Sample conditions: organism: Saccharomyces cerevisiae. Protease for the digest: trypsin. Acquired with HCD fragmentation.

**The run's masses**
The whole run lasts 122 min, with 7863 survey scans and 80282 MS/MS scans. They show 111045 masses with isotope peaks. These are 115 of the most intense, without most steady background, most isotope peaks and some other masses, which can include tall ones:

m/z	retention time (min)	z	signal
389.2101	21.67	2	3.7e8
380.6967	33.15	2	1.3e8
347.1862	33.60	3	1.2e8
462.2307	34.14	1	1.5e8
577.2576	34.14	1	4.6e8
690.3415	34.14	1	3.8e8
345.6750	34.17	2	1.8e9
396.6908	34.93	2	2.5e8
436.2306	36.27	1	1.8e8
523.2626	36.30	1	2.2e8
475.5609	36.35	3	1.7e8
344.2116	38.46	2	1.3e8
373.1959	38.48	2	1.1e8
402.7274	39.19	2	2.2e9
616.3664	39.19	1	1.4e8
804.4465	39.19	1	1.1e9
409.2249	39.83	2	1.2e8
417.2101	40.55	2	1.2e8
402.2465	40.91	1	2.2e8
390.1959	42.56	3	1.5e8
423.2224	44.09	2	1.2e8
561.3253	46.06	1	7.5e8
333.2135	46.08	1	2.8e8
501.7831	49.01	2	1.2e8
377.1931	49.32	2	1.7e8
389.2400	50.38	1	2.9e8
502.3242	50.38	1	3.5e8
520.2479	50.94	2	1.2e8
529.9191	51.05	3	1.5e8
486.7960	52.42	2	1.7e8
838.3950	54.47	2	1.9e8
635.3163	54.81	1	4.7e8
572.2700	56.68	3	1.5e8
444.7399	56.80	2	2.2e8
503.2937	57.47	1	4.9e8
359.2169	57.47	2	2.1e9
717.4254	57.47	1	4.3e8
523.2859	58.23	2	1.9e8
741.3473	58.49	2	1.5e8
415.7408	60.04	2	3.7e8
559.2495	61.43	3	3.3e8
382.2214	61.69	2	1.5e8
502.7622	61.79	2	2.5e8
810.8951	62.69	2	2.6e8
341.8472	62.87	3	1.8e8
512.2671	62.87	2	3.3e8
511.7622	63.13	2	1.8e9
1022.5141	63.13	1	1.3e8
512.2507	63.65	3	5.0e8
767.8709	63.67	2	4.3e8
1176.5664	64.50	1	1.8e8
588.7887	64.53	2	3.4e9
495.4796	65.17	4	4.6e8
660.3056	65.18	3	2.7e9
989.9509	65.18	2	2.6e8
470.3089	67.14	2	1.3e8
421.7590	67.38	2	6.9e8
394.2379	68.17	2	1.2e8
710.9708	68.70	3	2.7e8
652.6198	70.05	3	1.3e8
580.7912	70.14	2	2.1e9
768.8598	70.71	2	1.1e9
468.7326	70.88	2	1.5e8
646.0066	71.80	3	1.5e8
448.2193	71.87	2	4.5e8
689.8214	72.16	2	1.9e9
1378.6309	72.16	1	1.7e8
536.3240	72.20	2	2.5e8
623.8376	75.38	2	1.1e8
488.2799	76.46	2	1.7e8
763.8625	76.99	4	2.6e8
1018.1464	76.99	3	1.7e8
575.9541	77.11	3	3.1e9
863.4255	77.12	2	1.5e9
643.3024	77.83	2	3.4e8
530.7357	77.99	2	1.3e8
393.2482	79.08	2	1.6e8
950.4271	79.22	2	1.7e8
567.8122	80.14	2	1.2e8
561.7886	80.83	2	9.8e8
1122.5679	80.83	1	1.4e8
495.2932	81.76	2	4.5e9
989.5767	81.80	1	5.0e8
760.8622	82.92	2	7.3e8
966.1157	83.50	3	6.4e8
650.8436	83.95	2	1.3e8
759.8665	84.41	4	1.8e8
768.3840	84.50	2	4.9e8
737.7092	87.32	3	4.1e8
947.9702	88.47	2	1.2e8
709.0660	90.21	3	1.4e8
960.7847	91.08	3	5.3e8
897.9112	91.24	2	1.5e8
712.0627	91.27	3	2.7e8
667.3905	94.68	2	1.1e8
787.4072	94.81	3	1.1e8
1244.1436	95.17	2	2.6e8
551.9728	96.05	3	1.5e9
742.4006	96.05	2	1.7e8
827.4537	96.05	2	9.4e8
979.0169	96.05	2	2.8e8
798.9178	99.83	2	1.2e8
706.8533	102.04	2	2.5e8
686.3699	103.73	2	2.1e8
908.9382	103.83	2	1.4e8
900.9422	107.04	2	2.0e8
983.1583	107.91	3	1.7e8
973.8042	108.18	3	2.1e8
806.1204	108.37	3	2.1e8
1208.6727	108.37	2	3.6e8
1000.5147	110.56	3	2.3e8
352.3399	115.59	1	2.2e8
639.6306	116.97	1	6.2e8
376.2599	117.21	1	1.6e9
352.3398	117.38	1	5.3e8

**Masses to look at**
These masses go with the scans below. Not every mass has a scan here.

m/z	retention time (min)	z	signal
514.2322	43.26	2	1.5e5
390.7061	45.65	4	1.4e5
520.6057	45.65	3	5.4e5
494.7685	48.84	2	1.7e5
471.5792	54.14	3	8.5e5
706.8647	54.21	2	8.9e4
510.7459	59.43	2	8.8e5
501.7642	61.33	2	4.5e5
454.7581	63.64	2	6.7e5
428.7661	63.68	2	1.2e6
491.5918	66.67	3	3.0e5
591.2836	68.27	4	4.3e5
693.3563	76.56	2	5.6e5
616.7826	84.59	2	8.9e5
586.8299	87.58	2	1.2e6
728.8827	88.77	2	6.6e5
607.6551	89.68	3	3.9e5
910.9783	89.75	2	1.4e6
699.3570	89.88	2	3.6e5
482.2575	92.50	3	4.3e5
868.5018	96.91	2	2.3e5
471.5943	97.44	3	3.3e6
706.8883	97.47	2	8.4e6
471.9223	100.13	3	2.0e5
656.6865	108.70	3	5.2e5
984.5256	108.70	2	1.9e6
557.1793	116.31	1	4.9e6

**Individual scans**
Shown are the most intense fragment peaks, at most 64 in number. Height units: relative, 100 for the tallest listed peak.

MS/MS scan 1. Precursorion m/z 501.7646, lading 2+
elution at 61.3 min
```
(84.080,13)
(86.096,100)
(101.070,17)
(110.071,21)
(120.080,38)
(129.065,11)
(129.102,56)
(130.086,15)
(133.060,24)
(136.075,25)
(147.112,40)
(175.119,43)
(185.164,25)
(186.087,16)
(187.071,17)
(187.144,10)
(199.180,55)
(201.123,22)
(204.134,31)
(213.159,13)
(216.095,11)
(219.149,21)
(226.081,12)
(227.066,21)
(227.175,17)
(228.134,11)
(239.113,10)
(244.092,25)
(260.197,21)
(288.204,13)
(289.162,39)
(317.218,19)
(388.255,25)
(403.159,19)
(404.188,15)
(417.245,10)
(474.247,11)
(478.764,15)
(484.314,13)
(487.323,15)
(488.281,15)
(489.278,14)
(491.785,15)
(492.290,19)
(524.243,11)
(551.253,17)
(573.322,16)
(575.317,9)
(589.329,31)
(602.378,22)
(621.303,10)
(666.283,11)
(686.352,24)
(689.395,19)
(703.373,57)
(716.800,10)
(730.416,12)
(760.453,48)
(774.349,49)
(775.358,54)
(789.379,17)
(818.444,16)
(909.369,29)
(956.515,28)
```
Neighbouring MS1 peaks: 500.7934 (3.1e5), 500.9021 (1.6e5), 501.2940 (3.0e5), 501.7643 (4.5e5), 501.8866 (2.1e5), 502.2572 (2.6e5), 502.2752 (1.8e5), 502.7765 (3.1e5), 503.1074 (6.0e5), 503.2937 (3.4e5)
Ranked matches: {"ADINTAEIR": "99%"}
Peak annotations:
86.096 → immonium L/I
703.373 → y6
175.119 → y1
589.329 → y5
686.352 → y6-NH3
187.071 → b2
488.281 → y4
288.204 → y2
417.245 → y3

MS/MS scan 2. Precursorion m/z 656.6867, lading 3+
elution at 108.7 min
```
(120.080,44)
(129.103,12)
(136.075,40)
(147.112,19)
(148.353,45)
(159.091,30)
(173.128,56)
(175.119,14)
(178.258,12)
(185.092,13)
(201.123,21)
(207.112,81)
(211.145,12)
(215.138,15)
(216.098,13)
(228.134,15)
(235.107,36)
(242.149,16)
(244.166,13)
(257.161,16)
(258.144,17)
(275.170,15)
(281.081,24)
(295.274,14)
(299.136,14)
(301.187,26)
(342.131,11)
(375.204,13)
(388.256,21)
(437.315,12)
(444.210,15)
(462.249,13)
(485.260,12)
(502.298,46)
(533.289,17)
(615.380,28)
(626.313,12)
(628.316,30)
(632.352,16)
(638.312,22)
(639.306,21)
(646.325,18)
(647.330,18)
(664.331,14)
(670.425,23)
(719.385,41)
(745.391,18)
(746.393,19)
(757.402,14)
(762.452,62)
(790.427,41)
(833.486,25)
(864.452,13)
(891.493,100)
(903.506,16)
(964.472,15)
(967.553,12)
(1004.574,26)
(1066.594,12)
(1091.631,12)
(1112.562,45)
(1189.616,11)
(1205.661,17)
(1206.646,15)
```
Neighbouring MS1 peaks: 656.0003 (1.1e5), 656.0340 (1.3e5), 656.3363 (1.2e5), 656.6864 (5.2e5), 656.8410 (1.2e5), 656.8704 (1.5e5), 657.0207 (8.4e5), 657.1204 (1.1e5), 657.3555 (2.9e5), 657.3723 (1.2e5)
Ranked matches: {"SFSQTLVNSLEFLNIQK": "99%"}
Peak annotations:
891.493 → y7
207.112 → a2
762.452 → y6
502.298 → y4
120.080 → immonium F
235.107 → b2
615.380 → y5
1004.574 → y8
388.256 → y3
147.112 → y1
646.325 → b6-H2O
745.391 → b7-H2O
258.144 → y2-NH3
1205.661 → y10
257.161 → y2-H2O
964.472 → b9
444.210 → internal-NSLE
275.170 → y2
664.331 → b6
375.204 → internal-FLN
129.103 → y1-H2O

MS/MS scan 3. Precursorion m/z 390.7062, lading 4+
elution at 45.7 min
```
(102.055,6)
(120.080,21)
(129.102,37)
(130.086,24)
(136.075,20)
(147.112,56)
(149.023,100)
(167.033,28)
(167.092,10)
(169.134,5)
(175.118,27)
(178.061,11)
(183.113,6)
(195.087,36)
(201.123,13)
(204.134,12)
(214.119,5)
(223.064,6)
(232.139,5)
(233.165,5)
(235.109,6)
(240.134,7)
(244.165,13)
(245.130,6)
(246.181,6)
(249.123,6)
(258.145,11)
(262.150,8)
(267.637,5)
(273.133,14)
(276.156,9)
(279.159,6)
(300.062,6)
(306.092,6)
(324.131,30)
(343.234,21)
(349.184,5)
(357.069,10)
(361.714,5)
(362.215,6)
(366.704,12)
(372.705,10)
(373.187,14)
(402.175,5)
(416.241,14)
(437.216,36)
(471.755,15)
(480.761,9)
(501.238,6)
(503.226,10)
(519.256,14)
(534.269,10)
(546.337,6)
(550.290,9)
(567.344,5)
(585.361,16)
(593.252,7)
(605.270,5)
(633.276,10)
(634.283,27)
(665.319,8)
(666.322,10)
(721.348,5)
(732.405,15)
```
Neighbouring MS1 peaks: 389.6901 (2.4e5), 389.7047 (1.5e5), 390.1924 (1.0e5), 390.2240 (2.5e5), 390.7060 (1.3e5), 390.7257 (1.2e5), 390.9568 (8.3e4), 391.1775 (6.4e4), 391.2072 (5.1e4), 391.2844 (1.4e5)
Ranked matches: {"VGGASEVEVGEKKDR": "99%"}
Peak annotations:
129.102 → a2
175.118 → y1
732.405 → y6
471.755 → y8-H2O 2+
416.241 → y7 2+
366.704 → y6 2+
480.761 → y8 2+
501.238 → b6
546.337 → y4
102.055 → immonium E
214.119 → b3
Looks chimeric with: GHELPVK, charge 2, m/z 390.22; its peaks: y1 147.112, b2 195.087, y2 246.181, b3 324.131, y3 343.234, b4 437.216, b5 534.269, y5 585.361

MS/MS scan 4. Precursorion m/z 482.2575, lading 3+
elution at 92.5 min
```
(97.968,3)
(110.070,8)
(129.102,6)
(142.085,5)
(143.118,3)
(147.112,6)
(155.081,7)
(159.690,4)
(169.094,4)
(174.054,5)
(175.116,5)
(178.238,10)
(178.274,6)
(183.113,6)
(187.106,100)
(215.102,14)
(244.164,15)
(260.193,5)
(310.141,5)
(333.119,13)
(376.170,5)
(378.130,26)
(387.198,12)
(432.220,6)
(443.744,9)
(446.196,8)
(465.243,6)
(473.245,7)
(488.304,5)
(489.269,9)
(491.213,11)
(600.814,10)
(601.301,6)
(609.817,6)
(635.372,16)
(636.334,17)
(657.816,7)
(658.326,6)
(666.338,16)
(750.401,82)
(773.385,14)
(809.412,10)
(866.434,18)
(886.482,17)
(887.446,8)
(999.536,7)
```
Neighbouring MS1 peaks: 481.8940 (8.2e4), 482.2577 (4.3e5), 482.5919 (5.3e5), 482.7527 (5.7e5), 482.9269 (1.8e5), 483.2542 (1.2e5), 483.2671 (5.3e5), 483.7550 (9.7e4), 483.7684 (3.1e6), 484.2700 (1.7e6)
Ranked matches: {"LNW(diox)ILHFGTSPK": "85%"}
Peak annotations:
636.334 → y6
886.482 → y8
666.338 → y11 2+
244.164 → y2
773.385 → y7
387.198 → y7 2+
600.814 → y10-NH3 2+
443.744 → y8 2+
489.269 → y5
110.070 → immonium H
446.196 → b3
657.816 → y11-NH3 2+
601.301 → b10 2+
129.102 → y1-H2O
147.112 → y1

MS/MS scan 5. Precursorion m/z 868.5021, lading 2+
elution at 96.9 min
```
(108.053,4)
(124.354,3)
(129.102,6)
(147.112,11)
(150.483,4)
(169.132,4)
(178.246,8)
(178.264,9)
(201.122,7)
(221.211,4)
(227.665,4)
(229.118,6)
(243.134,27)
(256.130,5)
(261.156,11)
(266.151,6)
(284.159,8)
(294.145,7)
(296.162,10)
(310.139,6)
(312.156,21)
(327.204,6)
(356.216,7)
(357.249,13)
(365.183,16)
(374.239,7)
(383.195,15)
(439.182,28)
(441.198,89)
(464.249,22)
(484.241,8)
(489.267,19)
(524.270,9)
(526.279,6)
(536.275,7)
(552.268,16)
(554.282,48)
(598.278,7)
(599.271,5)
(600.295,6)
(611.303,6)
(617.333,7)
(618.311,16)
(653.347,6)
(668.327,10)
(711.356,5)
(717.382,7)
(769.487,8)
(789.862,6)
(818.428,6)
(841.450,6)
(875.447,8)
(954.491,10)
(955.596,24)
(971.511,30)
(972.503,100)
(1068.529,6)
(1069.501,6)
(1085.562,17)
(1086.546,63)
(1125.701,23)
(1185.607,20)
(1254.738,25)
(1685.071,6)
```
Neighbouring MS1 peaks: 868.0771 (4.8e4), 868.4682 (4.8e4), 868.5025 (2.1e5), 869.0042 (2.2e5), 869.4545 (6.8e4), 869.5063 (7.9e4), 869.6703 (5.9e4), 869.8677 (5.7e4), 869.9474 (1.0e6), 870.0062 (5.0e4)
Ranked matches: {"(pyro)-QIASVEGISVNLGKPIK": "99%"}
Peak annotations:
1254.738 → y12
955.596 → y9
1125.701 → y11
464.249 → b5-H2O
365.183 → b4-H2O
383.195 → b4
357.249 → y3
147.112 → y1
296.162 → b3
668.327 → b7
769.487 → y7
129.102 → y1-H2O
611.303 → b6

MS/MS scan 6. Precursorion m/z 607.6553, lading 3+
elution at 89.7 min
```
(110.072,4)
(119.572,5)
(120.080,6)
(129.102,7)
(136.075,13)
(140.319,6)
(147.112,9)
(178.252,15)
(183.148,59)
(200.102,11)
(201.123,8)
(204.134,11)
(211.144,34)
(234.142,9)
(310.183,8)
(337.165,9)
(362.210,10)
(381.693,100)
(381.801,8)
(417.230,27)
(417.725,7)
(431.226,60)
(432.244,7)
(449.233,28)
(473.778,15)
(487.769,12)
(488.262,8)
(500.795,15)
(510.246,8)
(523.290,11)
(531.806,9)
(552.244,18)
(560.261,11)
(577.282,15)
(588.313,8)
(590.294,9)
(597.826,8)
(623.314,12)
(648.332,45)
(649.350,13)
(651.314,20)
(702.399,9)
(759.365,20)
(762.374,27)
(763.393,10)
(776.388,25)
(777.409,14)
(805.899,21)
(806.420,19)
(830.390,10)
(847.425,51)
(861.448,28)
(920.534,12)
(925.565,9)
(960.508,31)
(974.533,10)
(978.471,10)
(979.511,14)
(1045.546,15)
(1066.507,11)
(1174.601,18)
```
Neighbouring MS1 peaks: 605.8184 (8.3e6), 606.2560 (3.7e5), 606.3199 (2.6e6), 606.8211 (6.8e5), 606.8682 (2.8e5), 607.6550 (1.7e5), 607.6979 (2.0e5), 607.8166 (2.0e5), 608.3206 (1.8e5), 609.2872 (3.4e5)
Ranked matches: {"PIIEGHDVLAQAQSGTGK": "99%"}
Peak annotations:
381.693 → b7 2+
431.226 → b8 2+
183.148 → a2
847.425 → y9
648.332 → y7
211.144 → b2
960.508 → y10
861.448 → b8
449.233 → y5
762.374 → b7
776.388 → y8
805.899 → y16 2+
759.365 → y8-NH3
1174.601 → y12
487.769 → b9 2+
204.134 → y2
200.102 → internal-AQ
523.290 → b10 2+
560.261 → y6-NH3
830.390 → y9-NH3
974.533 → b9
147.112 → y1
129.102 → y1-H2O
110.072 → immonium H

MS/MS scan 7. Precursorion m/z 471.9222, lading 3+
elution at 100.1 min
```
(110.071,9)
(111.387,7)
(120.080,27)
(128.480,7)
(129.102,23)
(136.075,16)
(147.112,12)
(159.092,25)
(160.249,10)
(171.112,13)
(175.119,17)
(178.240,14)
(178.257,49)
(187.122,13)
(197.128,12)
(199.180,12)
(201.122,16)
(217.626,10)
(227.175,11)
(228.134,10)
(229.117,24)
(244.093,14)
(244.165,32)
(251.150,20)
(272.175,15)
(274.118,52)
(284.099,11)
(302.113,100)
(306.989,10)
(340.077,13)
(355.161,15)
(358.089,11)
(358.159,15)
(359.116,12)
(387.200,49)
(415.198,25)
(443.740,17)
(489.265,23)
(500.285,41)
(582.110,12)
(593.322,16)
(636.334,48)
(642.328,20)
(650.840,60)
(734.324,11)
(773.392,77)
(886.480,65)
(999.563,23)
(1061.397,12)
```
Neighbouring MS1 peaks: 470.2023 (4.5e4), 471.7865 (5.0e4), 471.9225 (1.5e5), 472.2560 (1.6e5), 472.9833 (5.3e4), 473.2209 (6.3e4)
Compared with scan 4, the neutral mass is about 31.01 Da lighter. Shared peaks include that scan's y1, y2, y5, y6, y7, y7 2+, y8 and y8 2+. Shifted by that mass, divided by the ion's charge: that scan's b3 to 415.198, y11 2+ to 650.840.
Ranked matches: {"LN(deam)WILHFGTSPK": "99%"}
Peak annotations:
302.113 → internal-N(deam)W
773.392 → y7
886.480 → y8
650.840 → y11 2+
274.118 → internal-N(deam)W-CO
387.200 → y7 2+
636.334 → y6
500.285 → y9 2+
244.165 → y2
120.080 → immonium F
415.198 → b3
159.092 → immonium W
229.117 → b2
129.102 → y1-H2O
489.265 → y5
999.563 → y9
251.150 → internal-LH
642.328 → y11-NH3 2+
443.740 → y8 2+
201.122 → a2
593.322 → y10 2+
199.180 → internal-IL-CO
147.112 → y1
227.175 → internal-IL
110.071 → immonium H

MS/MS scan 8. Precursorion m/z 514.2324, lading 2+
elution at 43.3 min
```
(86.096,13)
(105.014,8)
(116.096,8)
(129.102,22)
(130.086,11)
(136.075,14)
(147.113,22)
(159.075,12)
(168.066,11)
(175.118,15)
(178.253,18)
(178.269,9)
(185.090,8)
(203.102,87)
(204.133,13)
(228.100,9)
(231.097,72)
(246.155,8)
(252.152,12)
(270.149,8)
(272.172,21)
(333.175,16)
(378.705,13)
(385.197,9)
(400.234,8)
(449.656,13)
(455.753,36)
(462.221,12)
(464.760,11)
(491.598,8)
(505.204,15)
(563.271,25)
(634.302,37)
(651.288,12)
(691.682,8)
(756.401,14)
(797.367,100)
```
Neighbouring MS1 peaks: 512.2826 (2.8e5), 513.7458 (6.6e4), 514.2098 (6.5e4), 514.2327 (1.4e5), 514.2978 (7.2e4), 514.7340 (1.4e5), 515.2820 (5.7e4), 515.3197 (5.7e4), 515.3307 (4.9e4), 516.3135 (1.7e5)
Ranked matches: {"TEYATEEGK": "99%"}
Peak annotations:
797.367 → y7
203.102 → a2
231.097 → b2
634.302 → y6
563.271 → y5
129.102 → y1-H2O
147.113 → y1
333.175 → y3
136.075 → immonium Y
204.133 → y2
462.221 → y4
130.086 → y1-NH3

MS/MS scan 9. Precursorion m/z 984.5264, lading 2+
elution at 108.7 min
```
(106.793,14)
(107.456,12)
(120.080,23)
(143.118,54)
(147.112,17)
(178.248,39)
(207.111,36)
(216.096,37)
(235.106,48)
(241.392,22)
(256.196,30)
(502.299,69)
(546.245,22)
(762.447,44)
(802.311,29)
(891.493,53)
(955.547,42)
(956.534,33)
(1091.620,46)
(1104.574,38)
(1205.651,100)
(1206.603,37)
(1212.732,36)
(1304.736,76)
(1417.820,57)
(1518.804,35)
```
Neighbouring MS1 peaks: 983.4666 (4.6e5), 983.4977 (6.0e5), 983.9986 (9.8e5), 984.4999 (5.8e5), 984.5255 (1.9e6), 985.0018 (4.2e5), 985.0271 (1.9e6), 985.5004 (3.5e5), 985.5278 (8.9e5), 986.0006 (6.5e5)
The same neutral mass as scan 2, at another charge and at about the same time. Recurring here: that scan's b2, y1, y4, y6, y7 and y10.
Ranked matches: {"SFSQTLVNSLEFLNIQK": "99%"}
Peak annotations:
1205.651 → y10
1304.736 → y11
502.299 → y4
1417.820 → y12
891.493 → y7
235.106 → b2
1091.620 → y9
762.447 → y6
216.096 → internal-SQ
1206.603 → b11
207.111 → a2
120.080 → immonium F
147.112 → y1

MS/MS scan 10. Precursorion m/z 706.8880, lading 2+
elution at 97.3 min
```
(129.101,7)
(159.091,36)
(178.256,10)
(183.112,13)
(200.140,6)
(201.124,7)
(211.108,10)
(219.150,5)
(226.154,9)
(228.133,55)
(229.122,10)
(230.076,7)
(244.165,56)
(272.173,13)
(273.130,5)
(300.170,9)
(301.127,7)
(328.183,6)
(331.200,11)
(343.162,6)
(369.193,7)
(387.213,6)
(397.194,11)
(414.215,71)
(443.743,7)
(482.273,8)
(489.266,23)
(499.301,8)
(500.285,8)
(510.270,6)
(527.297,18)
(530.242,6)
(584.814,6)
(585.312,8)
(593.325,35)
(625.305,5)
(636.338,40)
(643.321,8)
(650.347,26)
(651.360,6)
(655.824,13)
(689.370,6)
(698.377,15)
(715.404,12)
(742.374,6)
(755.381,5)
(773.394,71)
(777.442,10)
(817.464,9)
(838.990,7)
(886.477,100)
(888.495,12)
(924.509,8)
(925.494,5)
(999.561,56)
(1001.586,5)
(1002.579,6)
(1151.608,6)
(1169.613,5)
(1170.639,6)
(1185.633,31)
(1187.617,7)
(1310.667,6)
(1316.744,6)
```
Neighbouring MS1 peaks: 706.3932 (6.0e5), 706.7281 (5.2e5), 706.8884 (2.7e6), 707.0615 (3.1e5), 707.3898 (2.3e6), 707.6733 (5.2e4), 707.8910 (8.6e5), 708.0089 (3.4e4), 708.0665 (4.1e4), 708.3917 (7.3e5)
Relative to scan 7, this peptide measures about 0.98 Da lighter. Shared peaks include scan 7's y5, y6, y7, y8, y8 2+, y9, y9 2+ and y10 2+. Shifted by that mass, divided by the ion's charge: scan 7's b2 to 228.133, b3 to 414.215, y11 2+ to 650.347.
Ranked matches: {"LNWILHFGTSPK": "99%"}
Peak annotations:
886.477 → y8
414.215 → b3
773.394 → y7
999.561 → y9
244.165 → y2
228.133 → b2
636.338 → y6
159.091 → immonium W
593.325 → y10 2+
1185.633 → y10
650.347 → y11 2+
489.266 → y5
527.297 → b4
698.377 → p-NH3 2+
272.173 → internal-WI-CO
331.200 → y3
211.108 → b2-NH3
777.442 → b6
226.154 → y2-H2O
300.170 → internal-WI
500.285 → y9 2+
499.301 → a4
585.312 → b10 2+
924.509 → b7
301.127 → internal-NW
443.743 → y8 2+
129.101 → y1-H2O
584.814 → y10-NH3 2+
343.162 → internal-GTSP
200.140 → a2
1151.608 → b10-H2O
510.270 → b4-NH3
1169.613 → b10
755.381 → y7-H2O

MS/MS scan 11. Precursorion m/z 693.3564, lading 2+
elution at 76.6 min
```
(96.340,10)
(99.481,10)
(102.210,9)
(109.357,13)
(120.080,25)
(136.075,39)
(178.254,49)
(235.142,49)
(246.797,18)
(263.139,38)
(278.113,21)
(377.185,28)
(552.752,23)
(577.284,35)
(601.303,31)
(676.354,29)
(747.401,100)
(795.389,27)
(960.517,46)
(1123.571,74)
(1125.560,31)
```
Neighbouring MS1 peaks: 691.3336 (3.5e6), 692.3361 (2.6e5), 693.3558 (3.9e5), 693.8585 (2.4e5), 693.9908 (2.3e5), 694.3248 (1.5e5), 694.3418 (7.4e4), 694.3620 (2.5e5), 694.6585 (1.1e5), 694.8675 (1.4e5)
Ranked matches: {"VYYNVAVESVSR": "90%"}
Peak annotations:
747.401 → y7
1123.571 → y10
235.142 → a2
960.517 → y9
136.075 → immonium Y
263.139 → b2
577.284 → y5
676.354 → y6
278.113 → internal-YN

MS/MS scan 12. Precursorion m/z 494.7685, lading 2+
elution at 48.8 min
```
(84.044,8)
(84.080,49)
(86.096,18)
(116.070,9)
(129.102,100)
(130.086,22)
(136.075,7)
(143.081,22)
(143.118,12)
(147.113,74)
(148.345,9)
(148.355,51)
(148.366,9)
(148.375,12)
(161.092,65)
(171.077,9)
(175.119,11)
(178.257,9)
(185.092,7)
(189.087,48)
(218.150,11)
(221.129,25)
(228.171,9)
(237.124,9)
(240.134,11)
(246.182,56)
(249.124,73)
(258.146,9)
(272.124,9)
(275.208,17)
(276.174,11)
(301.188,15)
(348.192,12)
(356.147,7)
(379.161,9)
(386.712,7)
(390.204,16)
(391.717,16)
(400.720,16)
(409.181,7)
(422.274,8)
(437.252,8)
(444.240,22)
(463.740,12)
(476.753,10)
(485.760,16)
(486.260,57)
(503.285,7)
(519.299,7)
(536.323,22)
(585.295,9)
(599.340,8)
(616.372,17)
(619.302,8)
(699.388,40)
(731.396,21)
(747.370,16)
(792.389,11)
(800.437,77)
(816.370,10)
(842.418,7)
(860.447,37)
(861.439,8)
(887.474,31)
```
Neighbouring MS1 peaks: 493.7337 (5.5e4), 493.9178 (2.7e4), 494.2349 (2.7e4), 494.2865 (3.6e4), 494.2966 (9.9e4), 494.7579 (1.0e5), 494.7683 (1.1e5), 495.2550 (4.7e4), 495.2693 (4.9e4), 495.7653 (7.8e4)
Ranked matches: {"KEDLINEK": "99%"}
Peak annotations:
129.102 → y1-H2O
147.113 → y1
486.260 → b4
84.080 → immonium K-NH3
860.447 → y7
130.086 → y1-NH3
731.396 → y6
86.096 → immonium L/I
616.372 → y5
485.760 → p-H2O 2+
390.204 → y3
348.192 → b6-H2O 2+
240.134 → b2-H2O
258.146 → b2
599.340 → b5
84.044 → immonium E-H2O
842.418 → b7
503.285 → y4
356.147 → b3-NH3

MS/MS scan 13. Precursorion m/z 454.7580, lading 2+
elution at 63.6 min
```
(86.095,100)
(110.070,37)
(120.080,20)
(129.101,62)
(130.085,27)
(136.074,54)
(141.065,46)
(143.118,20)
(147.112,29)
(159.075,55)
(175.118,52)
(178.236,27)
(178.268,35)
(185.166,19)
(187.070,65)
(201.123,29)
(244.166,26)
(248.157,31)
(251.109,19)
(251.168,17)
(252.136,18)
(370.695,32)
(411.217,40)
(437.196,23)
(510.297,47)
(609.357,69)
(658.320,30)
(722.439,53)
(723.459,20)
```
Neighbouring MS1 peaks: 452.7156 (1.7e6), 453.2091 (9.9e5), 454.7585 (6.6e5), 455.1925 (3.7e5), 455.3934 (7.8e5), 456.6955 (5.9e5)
Ranked matches: {"GEIVVYTK": "99%"}
Peak annotations:
86.095 → immonium L/I
609.357 → y5
187.070 → b2
129.101 → y1-H2O
159.075 → a2
136.074 → immonium Y
722.439 → y6
411.217 → y3
248.157 → y2
147.112 → y1
130.085 → y1-NH3

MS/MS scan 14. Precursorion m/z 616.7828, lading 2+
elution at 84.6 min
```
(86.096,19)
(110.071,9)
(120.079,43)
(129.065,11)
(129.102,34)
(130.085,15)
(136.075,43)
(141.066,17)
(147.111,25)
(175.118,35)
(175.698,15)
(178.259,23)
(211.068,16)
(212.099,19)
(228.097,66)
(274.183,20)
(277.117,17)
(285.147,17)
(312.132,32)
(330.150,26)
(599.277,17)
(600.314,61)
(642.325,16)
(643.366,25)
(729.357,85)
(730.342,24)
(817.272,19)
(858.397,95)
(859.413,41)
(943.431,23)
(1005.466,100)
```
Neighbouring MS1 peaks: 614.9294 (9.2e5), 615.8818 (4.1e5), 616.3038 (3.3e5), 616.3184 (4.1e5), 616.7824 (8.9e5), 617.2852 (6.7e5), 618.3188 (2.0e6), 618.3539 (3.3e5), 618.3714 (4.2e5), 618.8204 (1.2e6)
Ranked matches: no peptide assigned

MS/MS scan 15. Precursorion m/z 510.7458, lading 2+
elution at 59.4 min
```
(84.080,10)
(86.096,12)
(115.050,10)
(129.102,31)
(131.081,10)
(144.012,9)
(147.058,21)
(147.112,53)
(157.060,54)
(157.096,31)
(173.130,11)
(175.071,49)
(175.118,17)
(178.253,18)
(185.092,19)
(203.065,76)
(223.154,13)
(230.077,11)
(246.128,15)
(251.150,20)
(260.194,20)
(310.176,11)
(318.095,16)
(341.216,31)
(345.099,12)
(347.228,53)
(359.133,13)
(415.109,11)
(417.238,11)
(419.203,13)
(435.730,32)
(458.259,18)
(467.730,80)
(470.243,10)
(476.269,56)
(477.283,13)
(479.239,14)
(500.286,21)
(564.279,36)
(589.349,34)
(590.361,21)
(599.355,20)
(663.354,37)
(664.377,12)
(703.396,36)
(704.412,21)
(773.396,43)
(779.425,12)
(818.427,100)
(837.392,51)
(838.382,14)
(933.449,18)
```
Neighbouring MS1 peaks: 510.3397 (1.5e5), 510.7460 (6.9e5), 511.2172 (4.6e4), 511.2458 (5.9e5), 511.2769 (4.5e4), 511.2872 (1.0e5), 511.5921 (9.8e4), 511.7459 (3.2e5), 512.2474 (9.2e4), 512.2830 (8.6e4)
Ranked matches: {"SDDNIESIK": "99%"}
Peak annotations:
818.427 → y7
203.065 → b2
476.269 → y4
147.112 → y1
347.228 → y3
175.071 → a2
703.396 → y6
589.349 → y5
129.102 → y1-H2O
260.194 → y2
458.259 → y4-H2O
933.449 → y8
318.095 → b3
86.096 → immonium L/I
230.077 → internal-DN
415.109 → b4-NH3
84.080 → immonium K-NH3

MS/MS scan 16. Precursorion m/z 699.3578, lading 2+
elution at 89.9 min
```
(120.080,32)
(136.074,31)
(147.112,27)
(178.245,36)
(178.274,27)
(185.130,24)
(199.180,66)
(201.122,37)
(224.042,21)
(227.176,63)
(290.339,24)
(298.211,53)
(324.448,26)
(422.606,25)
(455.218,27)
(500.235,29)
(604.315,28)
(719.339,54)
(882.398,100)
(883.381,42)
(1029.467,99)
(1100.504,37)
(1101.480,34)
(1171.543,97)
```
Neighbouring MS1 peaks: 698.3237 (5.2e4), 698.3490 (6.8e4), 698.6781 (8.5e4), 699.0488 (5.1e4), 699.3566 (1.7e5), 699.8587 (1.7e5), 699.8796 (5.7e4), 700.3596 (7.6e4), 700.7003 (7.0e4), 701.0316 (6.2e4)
Ranked matches: {"LLAAFYDDVQSR": "99%"}
Peak annotations:
882.398 → y7
1029.467 → y8
1171.543 → y10
199.180 → a2
227.176 → b2
719.339 → y6
298.211 → b3
1100.504 → y9
120.080 → immonium F
136.074 → immonium Y
185.130 → internal-LA

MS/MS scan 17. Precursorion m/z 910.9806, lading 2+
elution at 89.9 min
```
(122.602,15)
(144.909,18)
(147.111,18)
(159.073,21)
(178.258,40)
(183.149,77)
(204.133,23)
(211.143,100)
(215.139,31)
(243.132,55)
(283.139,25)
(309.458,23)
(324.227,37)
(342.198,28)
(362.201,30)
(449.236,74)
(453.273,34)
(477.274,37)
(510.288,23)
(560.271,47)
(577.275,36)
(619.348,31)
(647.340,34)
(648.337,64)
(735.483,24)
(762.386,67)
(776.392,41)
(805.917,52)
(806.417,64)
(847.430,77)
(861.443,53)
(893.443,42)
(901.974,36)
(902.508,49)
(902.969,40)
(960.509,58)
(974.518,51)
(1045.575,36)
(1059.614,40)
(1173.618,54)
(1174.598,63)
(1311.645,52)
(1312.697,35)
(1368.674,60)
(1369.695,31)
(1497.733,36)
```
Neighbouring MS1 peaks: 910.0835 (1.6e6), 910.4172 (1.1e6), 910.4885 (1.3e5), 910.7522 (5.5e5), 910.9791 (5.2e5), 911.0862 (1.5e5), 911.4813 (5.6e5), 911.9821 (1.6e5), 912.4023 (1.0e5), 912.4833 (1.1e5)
The same neutral mass as scan 6, at another charge and at about the same time. Shared peaks include that scan's y2, y5, y7, y8, y9, y10, y12 and y16 2+.
Ranked matches: {"PIIEGHDVLAQAQSGTGK": "99%"}
Peak annotations:
211.143 → b2
847.430 → y9
183.149 → a2
449.236 → y5
762.386 → b7
806.417 → y16 2+ isotope
648.337 → y7
1174.598 → y12
1368.674 → y14
960.509 → y10
243.132 → internal-IE
1173.618 → b11
861.443 → b8
1311.645 → y13
805.917 → y16 2+
974.518 → b9
560.271 → y6-NH3
776.392 → y8
324.227 → b3
1497.733 → y15
901.974 → p-H2O 2+
1045.575 → b10
453.273 → b4
647.340 → b6
215.139 → internal-IE-CO
362.201 → y4
204.133 → y2
510.288 → b5
147.111 → y1

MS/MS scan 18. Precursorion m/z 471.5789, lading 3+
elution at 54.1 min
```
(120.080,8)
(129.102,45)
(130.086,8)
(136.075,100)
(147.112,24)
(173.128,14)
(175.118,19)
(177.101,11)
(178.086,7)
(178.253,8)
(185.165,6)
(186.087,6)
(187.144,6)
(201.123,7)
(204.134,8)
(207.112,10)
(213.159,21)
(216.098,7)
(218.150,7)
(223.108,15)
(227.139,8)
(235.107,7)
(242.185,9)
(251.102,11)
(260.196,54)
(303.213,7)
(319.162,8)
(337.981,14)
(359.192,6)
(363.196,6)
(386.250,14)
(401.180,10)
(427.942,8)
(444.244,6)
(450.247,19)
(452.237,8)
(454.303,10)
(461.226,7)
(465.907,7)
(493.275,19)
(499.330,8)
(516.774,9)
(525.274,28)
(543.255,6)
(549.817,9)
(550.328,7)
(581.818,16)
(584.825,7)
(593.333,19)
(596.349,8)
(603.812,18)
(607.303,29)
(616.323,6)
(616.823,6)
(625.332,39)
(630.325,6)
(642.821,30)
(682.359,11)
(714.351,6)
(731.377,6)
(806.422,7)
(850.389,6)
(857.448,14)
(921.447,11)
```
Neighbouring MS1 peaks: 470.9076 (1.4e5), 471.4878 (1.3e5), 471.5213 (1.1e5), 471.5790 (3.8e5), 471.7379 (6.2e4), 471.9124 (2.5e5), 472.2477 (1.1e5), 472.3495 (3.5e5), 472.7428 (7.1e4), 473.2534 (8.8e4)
Ranked matches: {"YSLKDNEIM(ox)KR": "99%"}
Peak annotations:
136.075 → immonium Y
625.332 → y10 2+
607.303 → b5
525.274 → y8 2+
175.118 → y1
450.247 → y3
593.333 → y10-CH4SO 2+
493.275 → y8-CH4SO 2+
581.818 → y9 2+
223.108 → a2
386.250 → y3-CH4SO
857.448 → y7-CH4SO
251.102 → b2
921.447 → y7
549.817 → y9-CH4SO 2+
465.907 → p-NH3 3+
461.226 → y7 2+
806.422 → y6
303.213 → y2
616.823 → y10-NH3 2+
444.244 → internal-SLKD
850.389 → b7
616.323 → y10-H2O 2+

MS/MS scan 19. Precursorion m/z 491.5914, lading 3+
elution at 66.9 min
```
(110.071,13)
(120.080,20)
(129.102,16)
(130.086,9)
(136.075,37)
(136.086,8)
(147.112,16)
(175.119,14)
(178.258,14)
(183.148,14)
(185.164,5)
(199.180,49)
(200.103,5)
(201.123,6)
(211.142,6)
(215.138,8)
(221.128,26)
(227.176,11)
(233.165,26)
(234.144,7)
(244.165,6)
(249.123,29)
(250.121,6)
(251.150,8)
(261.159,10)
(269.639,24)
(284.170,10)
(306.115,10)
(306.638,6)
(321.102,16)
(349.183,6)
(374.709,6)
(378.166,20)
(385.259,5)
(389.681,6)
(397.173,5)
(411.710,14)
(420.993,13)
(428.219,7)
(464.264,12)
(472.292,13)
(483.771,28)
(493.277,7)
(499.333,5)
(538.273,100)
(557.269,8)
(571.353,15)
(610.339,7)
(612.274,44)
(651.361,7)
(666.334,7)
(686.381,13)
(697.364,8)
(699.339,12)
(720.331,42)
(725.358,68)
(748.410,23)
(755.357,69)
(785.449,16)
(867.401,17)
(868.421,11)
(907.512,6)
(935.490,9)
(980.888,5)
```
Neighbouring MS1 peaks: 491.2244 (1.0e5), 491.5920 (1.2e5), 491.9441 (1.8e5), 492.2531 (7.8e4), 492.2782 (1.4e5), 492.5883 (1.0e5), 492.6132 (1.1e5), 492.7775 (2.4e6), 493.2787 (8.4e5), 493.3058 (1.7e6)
Ranked matches: {"DNRPEIPLPHER": "90%"}
Peak annotations:
538.273 → y4
725.358 → b6
612.274 → b5
269.639 → y4 2+
748.410 → y6
411.710 → b7 2+
175.119 → y1
110.071 → immonium H
935.490 → b8
697.364 → a6
651.361 → y5
374.709 → y6 2+
306.638 → b5 2+

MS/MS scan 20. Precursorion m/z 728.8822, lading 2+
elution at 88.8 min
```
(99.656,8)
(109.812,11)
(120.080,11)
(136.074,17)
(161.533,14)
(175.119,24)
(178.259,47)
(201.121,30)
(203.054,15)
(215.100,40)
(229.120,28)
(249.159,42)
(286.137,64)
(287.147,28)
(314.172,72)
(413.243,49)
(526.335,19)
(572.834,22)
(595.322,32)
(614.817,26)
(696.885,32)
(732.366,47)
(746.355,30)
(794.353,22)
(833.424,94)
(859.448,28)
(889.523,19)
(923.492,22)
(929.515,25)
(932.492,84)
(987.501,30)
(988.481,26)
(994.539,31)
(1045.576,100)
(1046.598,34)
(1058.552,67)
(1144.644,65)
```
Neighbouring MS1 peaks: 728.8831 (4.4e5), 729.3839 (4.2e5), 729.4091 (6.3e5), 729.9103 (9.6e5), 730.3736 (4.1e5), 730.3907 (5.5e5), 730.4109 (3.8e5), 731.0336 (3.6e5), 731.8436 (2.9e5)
Ranked matches: {"DLGIAQLSM(ox)HSIR": "99%"}
Peak annotations:
1058.552 → y9
286.137 → b3
696.885 → p-CH4SO 2+
994.539 → y9-CH4SO
746.355 → y6
987.501 → y8
201.121 → a2
229.120 → b2
859.448 → y7
614.817 → y11 2+
175.119 → y1

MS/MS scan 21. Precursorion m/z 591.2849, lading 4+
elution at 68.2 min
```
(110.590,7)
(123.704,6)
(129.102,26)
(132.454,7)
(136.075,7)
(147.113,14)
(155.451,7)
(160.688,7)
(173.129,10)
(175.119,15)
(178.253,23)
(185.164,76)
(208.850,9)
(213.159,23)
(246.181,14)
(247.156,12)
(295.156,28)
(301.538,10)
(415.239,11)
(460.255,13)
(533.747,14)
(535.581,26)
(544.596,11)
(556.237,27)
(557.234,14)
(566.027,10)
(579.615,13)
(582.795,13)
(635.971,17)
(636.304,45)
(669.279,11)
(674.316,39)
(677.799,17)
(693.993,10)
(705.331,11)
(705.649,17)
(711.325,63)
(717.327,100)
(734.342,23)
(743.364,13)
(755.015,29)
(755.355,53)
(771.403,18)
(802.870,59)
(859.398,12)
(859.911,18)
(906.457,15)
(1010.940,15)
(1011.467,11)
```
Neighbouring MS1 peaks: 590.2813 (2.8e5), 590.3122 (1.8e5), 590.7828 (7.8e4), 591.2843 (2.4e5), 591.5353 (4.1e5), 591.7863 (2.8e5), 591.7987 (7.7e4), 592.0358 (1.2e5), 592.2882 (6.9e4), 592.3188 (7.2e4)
Ranked matches: {"VLEDSTIHIKDYEDDERER": "99%"}
Peak annotations:
717.327 → y17 3+
185.164 → a2
802.870 → y12 2+
755.355 → y18 3+ isotope
674.316 → y16 3+
755.015 → y18 3+
295.156 → y4 2+
556.237 → y8 2+
535.581 → y12 3+
213.159 → b2
734.342 → y11 2+
635.971 → y15 3+
677.799 → y10 2+
175.119 → y1
460.255 → y3
859.398 → y13 2+
669.279 → y10-NH3 2+
136.075 → immonium Y

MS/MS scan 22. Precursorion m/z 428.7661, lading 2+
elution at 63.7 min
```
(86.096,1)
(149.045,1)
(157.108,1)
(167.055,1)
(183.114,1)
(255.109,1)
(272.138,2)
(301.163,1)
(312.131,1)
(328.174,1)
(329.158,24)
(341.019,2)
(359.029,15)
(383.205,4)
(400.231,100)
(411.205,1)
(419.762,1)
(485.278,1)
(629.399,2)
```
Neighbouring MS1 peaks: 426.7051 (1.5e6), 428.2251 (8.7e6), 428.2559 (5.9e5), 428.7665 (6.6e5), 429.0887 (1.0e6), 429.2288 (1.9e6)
Ranked matches: {"QVAIQGIK": "60%"}
Peak annotations:
629.399 → y6
86.096 → immonium L/I
419.762 → p-H2O 2+

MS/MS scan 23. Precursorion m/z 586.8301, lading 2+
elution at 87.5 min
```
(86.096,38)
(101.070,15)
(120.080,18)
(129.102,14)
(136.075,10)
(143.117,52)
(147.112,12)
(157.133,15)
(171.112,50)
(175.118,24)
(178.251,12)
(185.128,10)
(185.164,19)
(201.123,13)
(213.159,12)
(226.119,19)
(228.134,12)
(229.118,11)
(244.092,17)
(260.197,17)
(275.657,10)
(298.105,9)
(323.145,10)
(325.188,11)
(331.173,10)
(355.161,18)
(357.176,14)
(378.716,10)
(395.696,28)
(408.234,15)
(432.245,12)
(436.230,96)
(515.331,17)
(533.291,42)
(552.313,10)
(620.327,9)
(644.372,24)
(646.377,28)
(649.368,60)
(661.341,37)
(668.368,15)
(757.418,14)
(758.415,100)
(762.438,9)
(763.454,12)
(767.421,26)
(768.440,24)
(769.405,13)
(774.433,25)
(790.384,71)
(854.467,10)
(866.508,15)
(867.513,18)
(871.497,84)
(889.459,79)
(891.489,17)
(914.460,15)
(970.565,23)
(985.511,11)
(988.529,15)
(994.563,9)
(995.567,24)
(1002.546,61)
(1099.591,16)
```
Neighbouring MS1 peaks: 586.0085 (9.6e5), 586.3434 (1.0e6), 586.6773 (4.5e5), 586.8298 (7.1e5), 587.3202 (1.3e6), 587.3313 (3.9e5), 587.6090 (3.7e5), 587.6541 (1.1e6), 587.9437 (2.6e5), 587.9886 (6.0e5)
Ranked matches: {"AVLDQITGDLK": "99%"}
Peak annotations:
436.230 → y8-H2O 2+
889.459 → y8
1002.546 → y9
143.117 → a2
171.112 → b2
533.291 → y5
86.096 → immonium L/I
646.377 → y6
774.433 → y7
260.197 → y2
101.070 → immonium Q
357.176 → internal-LDQ
129.102 → y1-H2O
147.112 → y1
432.245 → y4
985.511 → y9-NH3
378.716 → y7-H2O 2+
Looks chimeric with: HQGLPQEVLNENLLR, charge 3, m/z 587.32; its peaks: y1 175.118, b3 323.145, y4 515.331, y5 644.372, b6 661.341, y6 758.415, b7 790.384, y7 871.497, y8 970.565

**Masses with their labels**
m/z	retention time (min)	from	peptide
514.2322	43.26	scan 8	TEYATEEGK
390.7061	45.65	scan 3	VGGASEVEVGEKKDR
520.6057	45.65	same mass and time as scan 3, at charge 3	VGGASEVEVGEKKDR
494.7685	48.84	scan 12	KEDLINEK
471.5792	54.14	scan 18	YSLKDNEIM(ox)KR
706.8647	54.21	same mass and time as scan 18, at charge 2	YSLKDNEIM(ox)KR
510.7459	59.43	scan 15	SDDNIESIK
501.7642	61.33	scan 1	ADINTAEIR
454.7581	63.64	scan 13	GEIVVYTK
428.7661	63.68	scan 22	QVAIQGIK (uncertain)
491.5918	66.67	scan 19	DNRPEIPLPHER
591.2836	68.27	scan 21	VLEDSTIHIKDYEDDERER
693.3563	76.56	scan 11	VYYNVAVESVSR
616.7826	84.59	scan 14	not assigned
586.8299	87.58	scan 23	AVLDQITGDLK
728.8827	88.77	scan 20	DLGIAQLSM(ox)HSIR
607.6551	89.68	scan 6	PIIEGHDVLAQAQSGTGK
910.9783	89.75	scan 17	PIIEGHDVLAQAQSGTGK
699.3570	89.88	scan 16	LLAAFYDDVQSR
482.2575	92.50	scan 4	LNW(diox)ILHFGTSPK
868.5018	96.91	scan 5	(pyro)-QIASVEGISVNLGKPIK
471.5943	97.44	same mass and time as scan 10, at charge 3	LNWILHFGTSPK
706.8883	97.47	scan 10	LNWILHFGTSPK
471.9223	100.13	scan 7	LN(deam)WILHFGTSPK
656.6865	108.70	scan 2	SFSQTLVNSLEFLNIQK
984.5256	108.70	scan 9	SFSQTLVNSLEFLNIQK
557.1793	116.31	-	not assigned